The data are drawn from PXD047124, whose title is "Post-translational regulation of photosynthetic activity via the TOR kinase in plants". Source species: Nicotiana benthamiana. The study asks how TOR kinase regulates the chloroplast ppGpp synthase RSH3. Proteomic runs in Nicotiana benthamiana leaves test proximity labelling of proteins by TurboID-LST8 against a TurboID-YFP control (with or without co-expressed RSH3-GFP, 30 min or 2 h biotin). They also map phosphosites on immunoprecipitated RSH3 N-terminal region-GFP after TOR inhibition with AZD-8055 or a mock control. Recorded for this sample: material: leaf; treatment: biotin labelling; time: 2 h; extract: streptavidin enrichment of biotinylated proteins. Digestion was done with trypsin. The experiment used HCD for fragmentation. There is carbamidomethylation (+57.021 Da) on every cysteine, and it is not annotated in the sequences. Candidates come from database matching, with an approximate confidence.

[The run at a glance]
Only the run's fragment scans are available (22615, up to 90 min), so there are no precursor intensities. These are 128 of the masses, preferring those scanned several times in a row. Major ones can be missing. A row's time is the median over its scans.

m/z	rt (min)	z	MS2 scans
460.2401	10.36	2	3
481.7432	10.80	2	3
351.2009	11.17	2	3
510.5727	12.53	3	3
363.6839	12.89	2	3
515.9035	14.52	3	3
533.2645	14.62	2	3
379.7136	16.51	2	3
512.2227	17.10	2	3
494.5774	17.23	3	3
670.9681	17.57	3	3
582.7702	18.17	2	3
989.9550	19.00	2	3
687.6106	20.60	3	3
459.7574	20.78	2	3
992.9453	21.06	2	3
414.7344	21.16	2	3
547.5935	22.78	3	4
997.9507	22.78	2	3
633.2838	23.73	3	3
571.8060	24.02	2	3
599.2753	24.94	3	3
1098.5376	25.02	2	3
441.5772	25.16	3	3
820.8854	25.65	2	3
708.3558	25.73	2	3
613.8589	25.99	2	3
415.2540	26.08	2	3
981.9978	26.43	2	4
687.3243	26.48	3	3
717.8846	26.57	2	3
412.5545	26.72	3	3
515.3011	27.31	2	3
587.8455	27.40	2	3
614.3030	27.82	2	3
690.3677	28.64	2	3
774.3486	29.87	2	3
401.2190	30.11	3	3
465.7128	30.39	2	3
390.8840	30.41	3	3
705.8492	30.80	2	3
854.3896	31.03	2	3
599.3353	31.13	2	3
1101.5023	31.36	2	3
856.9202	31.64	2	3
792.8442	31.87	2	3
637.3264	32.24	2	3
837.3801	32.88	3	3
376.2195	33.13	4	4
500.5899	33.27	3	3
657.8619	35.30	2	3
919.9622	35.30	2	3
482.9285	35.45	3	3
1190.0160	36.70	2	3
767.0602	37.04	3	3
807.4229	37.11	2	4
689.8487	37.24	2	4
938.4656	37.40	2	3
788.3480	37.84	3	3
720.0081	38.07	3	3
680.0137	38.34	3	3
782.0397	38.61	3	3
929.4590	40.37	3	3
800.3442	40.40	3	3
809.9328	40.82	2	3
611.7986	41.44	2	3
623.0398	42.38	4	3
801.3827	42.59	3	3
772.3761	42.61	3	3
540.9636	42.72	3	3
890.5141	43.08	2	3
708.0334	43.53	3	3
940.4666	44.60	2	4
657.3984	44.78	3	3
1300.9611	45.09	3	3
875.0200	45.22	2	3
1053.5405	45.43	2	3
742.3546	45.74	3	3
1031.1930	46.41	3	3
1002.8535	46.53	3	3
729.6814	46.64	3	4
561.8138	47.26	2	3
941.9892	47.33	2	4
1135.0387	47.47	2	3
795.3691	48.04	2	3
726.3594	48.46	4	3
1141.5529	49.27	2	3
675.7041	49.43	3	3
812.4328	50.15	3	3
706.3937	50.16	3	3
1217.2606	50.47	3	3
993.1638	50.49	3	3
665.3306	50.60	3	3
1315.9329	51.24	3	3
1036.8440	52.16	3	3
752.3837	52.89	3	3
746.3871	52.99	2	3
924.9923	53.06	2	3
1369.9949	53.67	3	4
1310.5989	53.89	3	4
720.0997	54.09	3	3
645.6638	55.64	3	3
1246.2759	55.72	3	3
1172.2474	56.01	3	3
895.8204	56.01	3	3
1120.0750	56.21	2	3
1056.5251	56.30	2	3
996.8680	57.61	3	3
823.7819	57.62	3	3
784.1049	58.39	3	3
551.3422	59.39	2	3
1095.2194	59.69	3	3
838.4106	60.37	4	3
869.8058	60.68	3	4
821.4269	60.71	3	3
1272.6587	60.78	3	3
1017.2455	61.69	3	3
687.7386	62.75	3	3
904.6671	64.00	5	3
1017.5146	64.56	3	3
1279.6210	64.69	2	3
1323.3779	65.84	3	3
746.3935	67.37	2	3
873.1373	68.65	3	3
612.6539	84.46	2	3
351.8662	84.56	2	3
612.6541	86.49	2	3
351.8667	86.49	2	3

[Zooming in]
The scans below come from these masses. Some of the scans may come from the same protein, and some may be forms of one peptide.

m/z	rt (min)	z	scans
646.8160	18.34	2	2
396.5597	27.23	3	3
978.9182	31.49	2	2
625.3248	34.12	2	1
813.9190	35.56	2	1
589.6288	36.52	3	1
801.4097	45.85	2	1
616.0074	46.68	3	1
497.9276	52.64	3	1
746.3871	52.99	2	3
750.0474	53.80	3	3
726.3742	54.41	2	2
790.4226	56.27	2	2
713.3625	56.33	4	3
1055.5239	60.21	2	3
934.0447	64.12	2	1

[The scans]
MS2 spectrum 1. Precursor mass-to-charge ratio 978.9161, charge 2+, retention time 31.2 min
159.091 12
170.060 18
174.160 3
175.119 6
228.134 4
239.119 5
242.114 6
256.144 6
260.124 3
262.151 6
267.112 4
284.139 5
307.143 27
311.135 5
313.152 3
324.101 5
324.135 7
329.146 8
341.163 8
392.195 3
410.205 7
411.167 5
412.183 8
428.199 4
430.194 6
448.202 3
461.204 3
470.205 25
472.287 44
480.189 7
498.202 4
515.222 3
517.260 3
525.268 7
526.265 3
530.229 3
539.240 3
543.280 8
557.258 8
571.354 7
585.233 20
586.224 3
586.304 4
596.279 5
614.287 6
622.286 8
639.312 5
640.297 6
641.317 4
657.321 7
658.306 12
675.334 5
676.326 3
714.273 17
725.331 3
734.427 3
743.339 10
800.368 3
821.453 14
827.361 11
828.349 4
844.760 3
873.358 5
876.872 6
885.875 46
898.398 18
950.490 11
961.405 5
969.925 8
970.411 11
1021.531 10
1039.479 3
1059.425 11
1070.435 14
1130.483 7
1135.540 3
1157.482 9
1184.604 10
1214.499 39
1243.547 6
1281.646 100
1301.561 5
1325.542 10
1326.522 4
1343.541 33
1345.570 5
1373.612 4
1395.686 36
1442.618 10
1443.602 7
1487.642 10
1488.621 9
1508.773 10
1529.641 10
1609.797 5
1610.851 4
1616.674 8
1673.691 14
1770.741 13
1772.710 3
Possible sequences:
#1 WPGSSVEGSGDALEDYCK, 99%
Marked peaks: 159.091 is immonium W, 242.114 is internal PGS, 256.144 is a2, 284.139 is b2, 307.143 is y2, 324.101 is internal YC, 329.146 is internal PGSS, 341.163 is b3, 428.199 is b4, 470.205 is y3, 515.222 is b5, 557.258 is internal PGSSVE, 585.233 is y4, 596.279 is b6-H2O, 614.287 is b6, 714.273 is y5, 725.331 is b7-H2O, 743.339 is b7, 800.368 is b8, 827.361 is y6, 828.349 is y16-H2O^2, 876.872 is y17-H2O^2, 885.875 is y17^2, 898.398 is y7, 969.925 is prec-H2O^2, 970.411 is prec-NH3^2, 1059.425 is b11, 1070.435 is y9, 1130.483 is b12, 1157.482 is y10, 1214.499 is y11, 1243.547 is b13, 1325.542 is y12-H2O, 1326.522 is y12-NH3, 1343.541 is y12, 1442.618 is y13, 1487.642 is b15, 1529.641 is y14, 1616.674 is y15, 1673.691 is y16, 1770.741 is y17

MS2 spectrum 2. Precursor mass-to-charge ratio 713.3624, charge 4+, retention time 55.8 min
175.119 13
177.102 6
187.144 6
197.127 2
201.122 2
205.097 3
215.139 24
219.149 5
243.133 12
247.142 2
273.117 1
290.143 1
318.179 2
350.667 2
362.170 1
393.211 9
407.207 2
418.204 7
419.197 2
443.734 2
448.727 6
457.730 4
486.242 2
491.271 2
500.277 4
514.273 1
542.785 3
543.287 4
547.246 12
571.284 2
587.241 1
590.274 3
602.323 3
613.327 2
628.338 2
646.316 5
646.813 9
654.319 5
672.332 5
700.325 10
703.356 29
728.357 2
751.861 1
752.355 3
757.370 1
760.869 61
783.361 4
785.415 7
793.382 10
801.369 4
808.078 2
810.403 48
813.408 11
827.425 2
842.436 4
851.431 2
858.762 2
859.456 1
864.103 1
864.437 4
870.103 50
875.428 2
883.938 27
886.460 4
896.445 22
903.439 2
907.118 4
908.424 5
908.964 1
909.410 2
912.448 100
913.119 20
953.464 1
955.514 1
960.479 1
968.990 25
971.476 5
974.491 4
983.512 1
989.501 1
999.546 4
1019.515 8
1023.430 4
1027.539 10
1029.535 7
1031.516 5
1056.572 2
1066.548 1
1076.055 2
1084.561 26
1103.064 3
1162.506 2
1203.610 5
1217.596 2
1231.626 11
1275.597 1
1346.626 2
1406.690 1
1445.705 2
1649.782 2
Possible sequences:
#1 LEGERDITLGFVDLLRDDFVEQDR, 99%
Marked peaks: 175.119 is y1, 177.102 is internal GF-CO, 205.097 is internal GF, 215.139 is a2, 219.149 is internal FV-CO, 243.133 is b2, 247.142 is internal FV, 273.117 is y2-NH3, 290.143 is y2, 318.179 is internal LGF, 350.667 is b6^2, 362.170 is internal FVD, 407.207 is b7^2, 418.204 is y3, 448.727 is b8-H2O^2, 457.730 is b8^2, 514.273 is b9^2, 542.785 is b10^2, 543.287 is b10^2 M+1, 547.246 is y4, 590.274 is y9^2, 646.316 is y5, 646.813 is y10^2, 672.332 is a6, 700.325 is b6, 703.356 is y11^2, 751.861 is y12-H2O^2, 752.355 is y12-NH3^2, 760.869 is y12^2, 785.415 is a7, 793.382 is y6, 808.078 is y20^3, 810.403 is y13^2, 813.408 is b7, 870.103 is y22^3, 875.428 is y14-NH3^2, 883.938 is y14^2, 896.445 is b8-H2O, 903.439 is y15-H2O^2, 912.448 is y15^2, 913.119 is y23^3, 960.479 is y16-NH3^2, 968.990 is y16^2, 999.546 is a9, 1019.515 is y17^2, 1023.430 is y8, 1027.539 is b9, 1029.535 is b18^2, 1056.572 is a10, 1066.548 is b10-H2O, 1076.055 is y18^2, 1084.561 is b10, 1103.064 is b19^2, 1162.506 is y9-NH3, 1231.626 is b11, 1275.597 is y10-NH3

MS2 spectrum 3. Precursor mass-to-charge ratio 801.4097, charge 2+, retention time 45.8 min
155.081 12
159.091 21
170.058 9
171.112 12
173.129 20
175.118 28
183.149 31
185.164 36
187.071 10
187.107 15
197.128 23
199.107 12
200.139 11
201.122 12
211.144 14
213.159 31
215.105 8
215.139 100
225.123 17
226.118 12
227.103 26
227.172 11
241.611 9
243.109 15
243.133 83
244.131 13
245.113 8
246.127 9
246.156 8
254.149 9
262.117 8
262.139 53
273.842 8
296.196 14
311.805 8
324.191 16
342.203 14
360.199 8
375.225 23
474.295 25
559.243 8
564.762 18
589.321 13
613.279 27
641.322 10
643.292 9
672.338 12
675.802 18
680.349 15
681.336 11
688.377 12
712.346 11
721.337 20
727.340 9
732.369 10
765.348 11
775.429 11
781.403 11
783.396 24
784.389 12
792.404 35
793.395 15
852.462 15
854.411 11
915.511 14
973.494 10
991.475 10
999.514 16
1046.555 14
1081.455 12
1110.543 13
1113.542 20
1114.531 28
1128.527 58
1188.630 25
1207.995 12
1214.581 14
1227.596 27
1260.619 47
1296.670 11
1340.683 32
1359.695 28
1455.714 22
Possible sequences: not identified

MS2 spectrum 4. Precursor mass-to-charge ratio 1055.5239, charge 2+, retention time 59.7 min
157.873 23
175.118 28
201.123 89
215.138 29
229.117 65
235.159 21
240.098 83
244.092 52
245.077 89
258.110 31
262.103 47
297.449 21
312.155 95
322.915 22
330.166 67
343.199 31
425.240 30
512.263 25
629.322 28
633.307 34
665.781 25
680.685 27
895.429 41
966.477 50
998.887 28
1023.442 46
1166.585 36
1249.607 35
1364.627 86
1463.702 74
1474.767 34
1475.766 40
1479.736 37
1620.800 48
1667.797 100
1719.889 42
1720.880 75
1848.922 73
Possible sequences:
#1 DITLGFVDLLRDDFVEQD, 99%
Marked peaks: 201.123 is a2, 215.138 is internal IT, 229.117 is b2, 240.098 is internal EQ-H2O, 244.092 is y2-H2O, 245.077 is y2-NH3, 258.110 is internal EQ, 262.103 is y2, 312.155 is b3-H2O, 330.166 is b3, 425.240 is b4-H2O, 629.322 is b6-H2O, 1023.442 is y8, 1249.607 is y10, 1364.627 is y11, 1463.702 is y12, 1620.800 is b14, 1667.797 is y14, 1719.889 is b15, 1720.880 is b15 M+1, 1848.922 is b16

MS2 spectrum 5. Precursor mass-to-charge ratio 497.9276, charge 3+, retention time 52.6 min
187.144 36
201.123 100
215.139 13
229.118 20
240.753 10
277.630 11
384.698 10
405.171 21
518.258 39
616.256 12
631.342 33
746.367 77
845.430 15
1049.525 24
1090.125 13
Compared with scan 4, the neutral mass is about 618.27 Da lighter. The peaks in common include scan 4's b2. Shifted by that mass: scan 4's y8 to 405.171 (y3 here), y10 to 631.342 (y5 here), y11 to 746.367 (y6 here), y12 to 845.430 (y7 here), y14 to 1049.525 (y9 here).
Possible sequences:
#1 DITLGFVDLLRDD, 99%
Marked peaks: 187.144 is internal IT-CO, 201.123 is a2, 215.139 is internal IT, 229.118 is b2, 405.171 is y3, 518.258 is y4, 631.342 is y5, 746.367 is y6, 845.430 is y7, 1049.525 is y9

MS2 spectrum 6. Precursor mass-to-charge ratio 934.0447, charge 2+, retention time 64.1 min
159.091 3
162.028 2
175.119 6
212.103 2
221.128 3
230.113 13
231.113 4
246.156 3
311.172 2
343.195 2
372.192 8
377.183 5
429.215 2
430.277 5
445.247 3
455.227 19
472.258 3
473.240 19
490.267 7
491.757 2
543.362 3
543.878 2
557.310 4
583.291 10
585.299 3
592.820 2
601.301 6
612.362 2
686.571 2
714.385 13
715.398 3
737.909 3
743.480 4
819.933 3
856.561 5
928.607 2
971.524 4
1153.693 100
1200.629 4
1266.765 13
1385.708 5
Possible sequences:
#1 [-17.0265]-QLFTQLPEALSLLALAR, 90%
Marked peaks: 175.119 is y1, 212.103 is internal TQ-H2O, 230.113 is internal TQ, 246.156 is y2, 343.195 is internal TQL, 372.192 is b3, 377.183 is internal FTQ, 430.277 is y4, 445.247 is a4, 455.227 is b4-H2O, 473.240 is b4, 490.267 is internal LFTQ, 543.362 is y5, 583.291 is b5-H2O, 601.301 is b5, 714.385 is b6, 743.480 is y7, 856.561 is y8, 1153.693 is y11

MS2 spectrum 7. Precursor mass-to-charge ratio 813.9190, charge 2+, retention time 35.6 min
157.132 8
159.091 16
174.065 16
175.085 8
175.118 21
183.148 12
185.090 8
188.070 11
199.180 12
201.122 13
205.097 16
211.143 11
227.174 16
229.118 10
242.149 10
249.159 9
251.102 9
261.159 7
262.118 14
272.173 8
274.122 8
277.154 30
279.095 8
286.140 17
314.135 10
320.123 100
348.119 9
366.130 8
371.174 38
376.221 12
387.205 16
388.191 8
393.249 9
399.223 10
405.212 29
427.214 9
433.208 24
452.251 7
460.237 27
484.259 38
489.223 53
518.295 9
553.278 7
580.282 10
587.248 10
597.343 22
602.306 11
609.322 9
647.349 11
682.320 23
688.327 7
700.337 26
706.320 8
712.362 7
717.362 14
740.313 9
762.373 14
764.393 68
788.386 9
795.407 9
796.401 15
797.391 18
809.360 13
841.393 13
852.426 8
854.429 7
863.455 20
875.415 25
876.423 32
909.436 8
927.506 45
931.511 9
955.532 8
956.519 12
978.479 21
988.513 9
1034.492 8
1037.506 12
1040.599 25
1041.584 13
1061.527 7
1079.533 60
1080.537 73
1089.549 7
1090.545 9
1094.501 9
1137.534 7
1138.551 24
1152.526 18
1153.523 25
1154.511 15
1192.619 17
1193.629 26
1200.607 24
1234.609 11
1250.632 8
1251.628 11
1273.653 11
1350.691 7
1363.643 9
Possible sequences:
#1 DTPLCLIPPPQGYR, 90%
Marked peaks: 175.118 is y1, 286.140 is a3, 314.135 is b3, 399.223 is a4, 427.214 is b4, 587.248 is b5, 682.320 is b6-H2O, 700.337 is b6, 717.362 is y6, 795.407 is b7-H2O, 797.391 is y7-NH3, 927.506 is y8, 1040.599 is y9, 1200.607 is y10

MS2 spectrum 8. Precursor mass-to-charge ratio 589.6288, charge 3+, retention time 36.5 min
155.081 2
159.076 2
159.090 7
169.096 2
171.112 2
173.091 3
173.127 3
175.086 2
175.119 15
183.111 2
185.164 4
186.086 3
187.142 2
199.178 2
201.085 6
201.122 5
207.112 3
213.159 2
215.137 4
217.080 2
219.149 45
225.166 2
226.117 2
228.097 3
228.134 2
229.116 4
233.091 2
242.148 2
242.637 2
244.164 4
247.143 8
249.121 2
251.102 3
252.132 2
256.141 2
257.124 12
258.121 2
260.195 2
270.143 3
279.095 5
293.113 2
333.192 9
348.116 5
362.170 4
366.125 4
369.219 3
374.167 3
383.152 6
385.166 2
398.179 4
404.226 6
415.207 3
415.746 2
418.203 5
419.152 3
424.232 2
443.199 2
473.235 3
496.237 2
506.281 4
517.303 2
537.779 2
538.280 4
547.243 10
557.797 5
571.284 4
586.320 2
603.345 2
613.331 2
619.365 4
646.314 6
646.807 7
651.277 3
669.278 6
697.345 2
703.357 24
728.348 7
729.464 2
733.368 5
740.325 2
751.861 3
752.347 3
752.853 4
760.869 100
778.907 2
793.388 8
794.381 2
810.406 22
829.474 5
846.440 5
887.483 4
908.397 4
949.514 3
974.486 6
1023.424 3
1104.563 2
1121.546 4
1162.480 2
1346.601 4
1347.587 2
Compared with scan 2, this peptide measures about 1083.56 Da lighter. The peaks in common include that scan's y4, y5, y6, y8, y10^2, y11^2, y12^2 and y13^2.
Possible sequences:
#1 FVDLLRDDFVEQDR, 99%
Marked peaks: 175.119 is y1, 201.122 is internal DL-CO, 219.149 is a2, 229.116 is internal DL, 247.143 is b2, 362.170 is b3, 418.203 is y3, 547.243 is y4, 646.314 is y5, 646.807 is y10^2, 703.357 is y11^2, 751.861 is y12-H2O^2, 752.347 is y12-NH3^2, 752.853 is y12-NH3^2 M+1, 760.869 is y12^2, 793.388 is y6, 810.406 is y13^2, 908.397 is y7, 974.486 is b8, 1023.424 is y8, 1121.546 is b9

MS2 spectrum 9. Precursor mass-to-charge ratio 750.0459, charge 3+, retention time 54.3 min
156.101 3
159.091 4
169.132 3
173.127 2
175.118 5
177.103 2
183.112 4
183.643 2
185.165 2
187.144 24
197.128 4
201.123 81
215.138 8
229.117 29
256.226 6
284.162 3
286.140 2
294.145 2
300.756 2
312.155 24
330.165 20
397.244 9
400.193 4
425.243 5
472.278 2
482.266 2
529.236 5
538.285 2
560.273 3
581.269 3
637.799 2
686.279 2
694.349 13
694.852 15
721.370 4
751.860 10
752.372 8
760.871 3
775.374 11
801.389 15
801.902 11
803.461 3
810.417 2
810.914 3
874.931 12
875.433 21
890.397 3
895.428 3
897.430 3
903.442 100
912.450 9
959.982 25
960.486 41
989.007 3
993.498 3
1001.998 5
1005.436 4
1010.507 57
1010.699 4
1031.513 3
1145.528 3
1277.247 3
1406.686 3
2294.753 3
Possible sequences: no peptide assigned

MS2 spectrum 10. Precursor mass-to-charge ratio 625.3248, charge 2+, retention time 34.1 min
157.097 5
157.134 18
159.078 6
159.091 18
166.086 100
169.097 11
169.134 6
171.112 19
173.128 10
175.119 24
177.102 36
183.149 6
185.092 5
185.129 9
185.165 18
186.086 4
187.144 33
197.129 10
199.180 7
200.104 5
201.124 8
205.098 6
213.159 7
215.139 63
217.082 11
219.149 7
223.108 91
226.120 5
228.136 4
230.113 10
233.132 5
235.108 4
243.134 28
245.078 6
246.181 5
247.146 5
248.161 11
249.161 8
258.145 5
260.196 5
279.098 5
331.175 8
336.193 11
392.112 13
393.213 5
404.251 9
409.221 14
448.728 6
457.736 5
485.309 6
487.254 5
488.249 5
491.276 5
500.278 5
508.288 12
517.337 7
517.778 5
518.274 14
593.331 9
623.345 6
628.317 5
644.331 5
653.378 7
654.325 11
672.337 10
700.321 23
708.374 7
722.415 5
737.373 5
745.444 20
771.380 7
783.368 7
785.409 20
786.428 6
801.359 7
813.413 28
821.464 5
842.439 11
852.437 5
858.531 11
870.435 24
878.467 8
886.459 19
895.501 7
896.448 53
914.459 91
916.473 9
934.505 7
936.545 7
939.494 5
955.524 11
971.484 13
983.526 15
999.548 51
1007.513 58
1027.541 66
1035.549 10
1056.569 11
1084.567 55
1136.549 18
Compared with scan 2, this peptide measures about 1600.79 Da lighter. Recurring here: that scan's b2, b6, b7, b8^2, b9 and b10.
Possible sequences:
#1 LEGERDITLGF, 99%
Marked peaks: 166.086 is y1, 171.112 is internal LG, 205.098 is y2-H2O, 215.139 is a2, 223.108 is y2, 243.134 is b2, 336.193 is y3, 448.728 is b8-H2O^2, 457.736 is b8^2, 672.337 is a6, 700.321 is b6, 813.413 is b7, 821.464 is y7, 886.459 is a8, 896.448 is b8-H2O, 914.459 is b8, 999.548 is a9, 1007.513 is y9, 1027.541 is b9, 1056.569 is a10, 1084.567 is b10, 1136.549 is y10

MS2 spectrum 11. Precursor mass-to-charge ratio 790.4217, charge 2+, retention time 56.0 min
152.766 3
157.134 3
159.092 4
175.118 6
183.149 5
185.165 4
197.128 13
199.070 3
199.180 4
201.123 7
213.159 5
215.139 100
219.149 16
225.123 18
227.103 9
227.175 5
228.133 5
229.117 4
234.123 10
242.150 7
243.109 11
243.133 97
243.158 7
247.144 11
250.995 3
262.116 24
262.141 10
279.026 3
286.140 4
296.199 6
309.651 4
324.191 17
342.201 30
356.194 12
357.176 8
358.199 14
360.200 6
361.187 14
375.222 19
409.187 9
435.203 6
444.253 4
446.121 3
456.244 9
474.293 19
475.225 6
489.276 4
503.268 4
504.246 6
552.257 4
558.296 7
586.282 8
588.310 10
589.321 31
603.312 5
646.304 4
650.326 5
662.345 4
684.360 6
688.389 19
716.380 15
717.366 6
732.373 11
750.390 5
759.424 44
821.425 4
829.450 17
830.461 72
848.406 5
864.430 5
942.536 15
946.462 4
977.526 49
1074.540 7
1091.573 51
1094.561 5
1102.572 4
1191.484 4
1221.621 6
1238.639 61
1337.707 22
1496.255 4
Possible sequences:
#1 EIVFNFAAVDVLDK, 99%
Marked peaks: 185.165 is internal IV-CO, 201.123 is internal LD-CO, 213.159 is internal IV, 215.139 is a2, 219.149 is internal VF-CO, 225.123 is b2-H2O, 229.117 is internal LD, 234.123 is internal FN-CO, 242.150 is internal AAV, 243.133 is b2, 247.144 is internal VF, 262.116 is internal FN, 262.141 is y2, 286.140 is internal AVD, 324.191 is b3-H2O, 342.201 is b3, 357.176 is internal AAVD, 358.199 is y3-NH3, 361.187 is internal VFN, 375.222 is y3, 409.187 is internal FNF, 474.293 is y4, 489.276 is b4, 586.282 is b5-NH3, 589.321 is y5, 603.312 is b5, 688.389 is y6, 732.373 is b6-H2O, 750.390 is b6, 759.424 is y7, 821.425 is b7, 830.461 is y8, 977.526 is y9, 1074.540 is y10-NH3, 1091.573 is y10, 1221.621 is y11-NH3, 1238.639 is y11, 1337.707 is y12

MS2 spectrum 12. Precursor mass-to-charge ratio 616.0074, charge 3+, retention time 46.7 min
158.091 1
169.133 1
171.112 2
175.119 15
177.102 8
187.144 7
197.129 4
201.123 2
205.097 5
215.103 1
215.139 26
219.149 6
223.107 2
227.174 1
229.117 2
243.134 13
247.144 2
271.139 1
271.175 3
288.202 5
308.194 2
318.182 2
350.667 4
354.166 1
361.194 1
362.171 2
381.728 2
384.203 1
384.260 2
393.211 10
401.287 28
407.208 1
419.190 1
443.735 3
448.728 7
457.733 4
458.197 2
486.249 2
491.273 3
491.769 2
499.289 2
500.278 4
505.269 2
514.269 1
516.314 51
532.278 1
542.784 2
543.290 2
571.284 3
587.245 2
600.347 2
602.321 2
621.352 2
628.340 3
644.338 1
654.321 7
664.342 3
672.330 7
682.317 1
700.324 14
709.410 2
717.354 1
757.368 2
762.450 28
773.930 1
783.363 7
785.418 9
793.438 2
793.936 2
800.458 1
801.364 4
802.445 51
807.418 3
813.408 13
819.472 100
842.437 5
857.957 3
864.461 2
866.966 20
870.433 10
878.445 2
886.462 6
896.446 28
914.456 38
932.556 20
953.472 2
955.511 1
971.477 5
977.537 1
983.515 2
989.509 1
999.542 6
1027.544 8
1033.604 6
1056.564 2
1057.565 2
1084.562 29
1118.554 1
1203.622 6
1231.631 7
Against scan 10, this peptide measures about 596.37 Da heavier. Shared peaks include scan 10's b2, b6, b7, b8, b8^2, b9 and b10. Shifted by that mass: that scan's y1 to 762.450 (y6 here), y2 to 819.472 (y7 here), y3 to 932.556 (y8 here).
Possible sequences:
#1 LEGERDITLGFVDLLR, 99%
Marked peaks: 158.091 is y1-NH3, 171.112 is internal LG, 175.119 is y1, 177.102 is internal GF-CO, 201.123 is internal DI-CO, 205.097 is internal GF, 215.103 is internal VD, 215.139 is a2, 219.149 is internal FV-CO, 227.174 is internal LL, 229.117 is internal DI, 243.134 is b2, 247.144 is internal FV, 271.175 is y2-NH3, 288.202 is y2, 308.194 is y5^2, 318.182 is internal LGF, 350.667 is b6^2, 362.171 is internal FVD, 381.728 is y6^2, 384.260 is y3-NH3, 401.287 is y3, 407.208 is b7^2, 419.190 is internal GFVD, 448.728 is b8-H2O^2, 457.733 is b8^2, 458.197 is internal GERD, 499.289 is y4-NH3, 505.269 is b9-H2O^2, 514.269 is b9^2, 516.314 is y4, 542.784 is b10^2, 543.290 is b10^2 M+1, 672.330 is a6, 682.317 is b6-H2O, 700.324 is b6, 709.410 is y12^2, 762.450 is y6, 773.930 is y13^2, 785.418 is a7, 793.438 is y14-H2O^2, 793.936 is y14-NH3^2, 802.445 is y14^2, 813.408 is b7, 819.472 is y7, 857.957 is y15-H2O^2, 866.966 is y15^2, 886.462 is a8, 896.446 is b8-H2O, 914.456 is b8, 932.556 is y8, 999.542 is a9, 1027.544 is b9, 1033.604 is y9, 1056.564 is a10, 1057.565 is a10 M+1, 1084.562 is b10, 1231.631 is b11

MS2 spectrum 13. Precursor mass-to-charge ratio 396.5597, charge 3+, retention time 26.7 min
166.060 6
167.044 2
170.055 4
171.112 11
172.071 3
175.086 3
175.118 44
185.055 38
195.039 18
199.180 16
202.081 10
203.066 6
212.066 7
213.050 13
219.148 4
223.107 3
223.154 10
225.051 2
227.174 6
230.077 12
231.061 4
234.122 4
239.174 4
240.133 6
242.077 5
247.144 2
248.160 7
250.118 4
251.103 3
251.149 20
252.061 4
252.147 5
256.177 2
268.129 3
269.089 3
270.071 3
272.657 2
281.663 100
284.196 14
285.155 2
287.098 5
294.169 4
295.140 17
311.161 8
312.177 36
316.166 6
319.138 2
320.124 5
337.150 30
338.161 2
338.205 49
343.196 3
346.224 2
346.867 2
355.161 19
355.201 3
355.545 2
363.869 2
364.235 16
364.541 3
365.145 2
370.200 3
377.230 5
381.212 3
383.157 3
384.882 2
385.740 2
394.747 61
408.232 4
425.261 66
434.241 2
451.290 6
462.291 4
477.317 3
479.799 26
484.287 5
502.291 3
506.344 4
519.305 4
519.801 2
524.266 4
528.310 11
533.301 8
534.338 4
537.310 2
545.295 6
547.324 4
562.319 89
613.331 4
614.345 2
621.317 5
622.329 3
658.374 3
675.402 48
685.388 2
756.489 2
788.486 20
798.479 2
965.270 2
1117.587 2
Possible sequences:
#1 DNGLLLHIHR, 99%
Marked peaks: 171.112 is internal GL, 172.071 is internal NG, 175.118 is y1, 199.180 is internal LL-CO, 202.081 is a2, 212.066 is b2-H2O, 213.050 is b2-NH3, 223.154 is internal LH-CO, 227.174 is internal LL, 230.077 is b2, 251.149 is internal LH, 269.089 is b3-H2O, 270.071 is b3-NH3, 281.663 is y4^2, 284.196 is internal GLL, 285.155 is internal NGL, 287.098 is b3, 294.169 is y2-H2O, 312.177 is y2, 338.205 is y5^2, 364.235 is internal LLH, 383.157 is b4-NH3, 394.747 is y6^2, 408.232 is y3-NH3, 425.261 is y3, 451.290 is y7^2, 477.317 is internal LLLH, 479.799 is y8^2, 528.310 is y9-NH3^2, 545.295 is y4-NH3, 562.319 is y4, 658.374 is y5-NH3, 675.402 is y5, 788.486 is y6

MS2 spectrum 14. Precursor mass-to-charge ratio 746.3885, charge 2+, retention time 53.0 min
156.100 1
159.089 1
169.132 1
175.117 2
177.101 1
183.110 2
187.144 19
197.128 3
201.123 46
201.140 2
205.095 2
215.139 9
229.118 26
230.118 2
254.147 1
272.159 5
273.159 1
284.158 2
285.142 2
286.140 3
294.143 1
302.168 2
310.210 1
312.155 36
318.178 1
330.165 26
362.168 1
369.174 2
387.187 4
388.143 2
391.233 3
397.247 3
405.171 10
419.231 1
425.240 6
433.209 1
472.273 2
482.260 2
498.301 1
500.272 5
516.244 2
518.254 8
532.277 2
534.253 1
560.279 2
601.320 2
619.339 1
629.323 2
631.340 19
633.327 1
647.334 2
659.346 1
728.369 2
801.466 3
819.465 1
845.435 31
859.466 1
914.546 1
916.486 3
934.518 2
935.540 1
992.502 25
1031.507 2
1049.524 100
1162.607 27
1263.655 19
Same neutral mass as scan 5, in a different charge state and at about the same time. Shared peaks include that scan's b2, y3, y4, y5, y7 and y9.
Possible sequences:
#1 DITLGFVDLLRDD, 99%
Marked peaks: 177.101 is internal GF-CO, 187.144 is internal IT-CO, 197.128 is internal IT-H2O, 201.123 is a2, 205.095 is internal GF, 215.139 is internal IT, 229.118 is b2, 254.147 is internal TLG-H2O, 272.159 is internal TLG, 302.168 is a3, 312.155 is b3-H2O, 318.178 is internal LGF, 330.165 is b3, 362.168 is internal FVD, 388.143 is y3-NH3, 405.171 is y3, 419.231 is internal TLGF, 425.240 is b4-H2O, 472.273 is a5, 482.260 is b5-H2O, 498.301 is internal DLLR, 500.272 is b5, 518.254 is y4, 619.339 is a6, 629.323 is b6-H2O, 631.340 is y5, 647.334 is b6, 845.435 is y7, 992.502 is y8, 1031.507 is y9-H2O, 1049.524 is y9, 1162.607 is y10, 1263.655 is y11

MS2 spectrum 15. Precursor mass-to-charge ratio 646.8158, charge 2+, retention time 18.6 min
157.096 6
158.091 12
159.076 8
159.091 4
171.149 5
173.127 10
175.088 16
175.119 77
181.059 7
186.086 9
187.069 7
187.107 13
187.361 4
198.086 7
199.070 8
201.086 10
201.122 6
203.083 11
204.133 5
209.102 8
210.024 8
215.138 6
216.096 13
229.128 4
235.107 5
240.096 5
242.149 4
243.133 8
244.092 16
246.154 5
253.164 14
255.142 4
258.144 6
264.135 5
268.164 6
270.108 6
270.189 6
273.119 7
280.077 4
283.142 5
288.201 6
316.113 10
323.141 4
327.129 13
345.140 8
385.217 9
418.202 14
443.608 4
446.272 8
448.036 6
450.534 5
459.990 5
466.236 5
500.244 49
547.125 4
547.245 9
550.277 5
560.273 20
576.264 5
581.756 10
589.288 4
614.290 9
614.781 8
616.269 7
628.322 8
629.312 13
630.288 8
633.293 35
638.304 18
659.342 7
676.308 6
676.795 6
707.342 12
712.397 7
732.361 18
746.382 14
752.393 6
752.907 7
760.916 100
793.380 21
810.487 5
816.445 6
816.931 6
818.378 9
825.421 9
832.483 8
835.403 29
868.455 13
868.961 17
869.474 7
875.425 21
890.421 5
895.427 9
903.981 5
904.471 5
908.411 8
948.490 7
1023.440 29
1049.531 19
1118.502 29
Compared with scan 8, the neutral mass is about 474.25 Da lighter. Shared peaks include that scan's y1, y3, y4, y6, y7 and y8. Moved by the same mass: scan 8's b8 to 500.244 (b4 here).
Possible sequences:
#1 LRDDFVEQDR, 99%
Marked peaks: 158.091 is y1-NH3, 175.119 is y1, 253.164 is b2-NH3, 270.189 is b2, 273.119 is y2-NH3, 385.217 is b3, 418.202 is y3, 500.244 is b4, 547.245 is y4, 581.756 is y9-NH3^2, 629.312 is b5-H2O, 630.288 is b5-NH3, 638.304 is prec-NH3^2, 746.382 is b6, 793.380 is y6, 875.425 is b7, 908.411 is y7, 1023.440 is y8, 1118.502 is b9

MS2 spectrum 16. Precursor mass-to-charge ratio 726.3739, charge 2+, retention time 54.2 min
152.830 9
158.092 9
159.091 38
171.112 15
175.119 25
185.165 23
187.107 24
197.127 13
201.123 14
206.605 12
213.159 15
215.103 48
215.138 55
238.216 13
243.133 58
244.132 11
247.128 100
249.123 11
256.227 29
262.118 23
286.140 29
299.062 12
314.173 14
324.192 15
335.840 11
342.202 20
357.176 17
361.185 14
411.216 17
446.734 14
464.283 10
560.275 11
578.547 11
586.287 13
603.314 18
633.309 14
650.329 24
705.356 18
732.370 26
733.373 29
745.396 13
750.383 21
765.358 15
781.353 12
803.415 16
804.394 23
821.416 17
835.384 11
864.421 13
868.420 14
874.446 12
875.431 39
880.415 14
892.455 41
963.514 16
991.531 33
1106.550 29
Against scan 11, the neutral mass is about 128.10 Da lighter. Recurring here: scan 11's b2, b3, b5, b6 and b7. Moved by the same mass: scan 11's y3 to 247.128 (y2 here).
Possible sequences:
#1 EIVFNFAAVDVLD, 99%
Marked peaks: 171.112 is internal AV, 185.165 is internal IV-CO, 187.107 is internal VD-CO, 213.159 is internal IV, 215.103 is internal VD, 215.138 is a2, 243.133 is b2, 247.128 is y2, 262.118 is internal FN, 286.140 is internal AVD, 314.173 is internal VDV, 324.192 is b3-H2O, 342.202 is b3, 357.176 is internal AAVD, 361.185 is internal VFN, 586.287 is b5-NH3, 603.314 is b5, 732.370 is b6-H2O, 750.383 is b6, 803.415 is b7-H2O, 804.394 is b7-NH3, 821.416 is b7, 874.446 is b8-H2O, 875.431 is b8-NH3, 892.455 is b8, 991.531 is b9, 1106.550 is b10

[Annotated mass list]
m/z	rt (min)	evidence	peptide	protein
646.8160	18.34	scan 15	LRDDFVEQDR	rbcL
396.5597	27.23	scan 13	DNGLLLHIHR	rbcL
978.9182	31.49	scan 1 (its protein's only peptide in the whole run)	WPGSSVEGSGDALEDYCK	Glyceraldehyde-3-phosphate dehydrogenase (A0A1U7WUG0) (rests on one peptide)
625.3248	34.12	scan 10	LEGERDITLGF	rbcL
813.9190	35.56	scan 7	DTPLCLIPPPQGYR	Methyltransferase (A0A1U7X7I6)
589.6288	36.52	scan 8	FVDLLRDDFVEQDR	rbcL
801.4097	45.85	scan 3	unknown	-
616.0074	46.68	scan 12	LEGERDITLGFVDLLR	rbcL
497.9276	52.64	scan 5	DITLGFVDLLRDD	rbcL
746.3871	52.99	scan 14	DITLGFVDLLRDD	rbcL
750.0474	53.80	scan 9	unknown	-
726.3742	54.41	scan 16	EIVFNFAAVDVLD	rbcL
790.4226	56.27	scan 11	EIVFNFAAVDVLDK	rbcL
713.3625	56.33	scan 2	LEGERDITLGFVDLLRDDFVEQDR	rbcL
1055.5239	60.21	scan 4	DITLGFVDLLRDDFVEQD	rbcL
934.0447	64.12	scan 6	[-17.0265]-QLFTQLPEALSLLALAR	Kinesin-like protein KCA2 (A0A1U7WVG1)

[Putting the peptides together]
- Scans 2, 4, 5, 8, 10, 11, 12, 13, 14, 15 and 16: 10 peptides of Ribulose bisphosphate carboxylase large chain (rbcL, Q3C1J4, Nicotiana sylvestris). These scans cover residues 286-295, 335-358 and 464-477 of its 477 residues.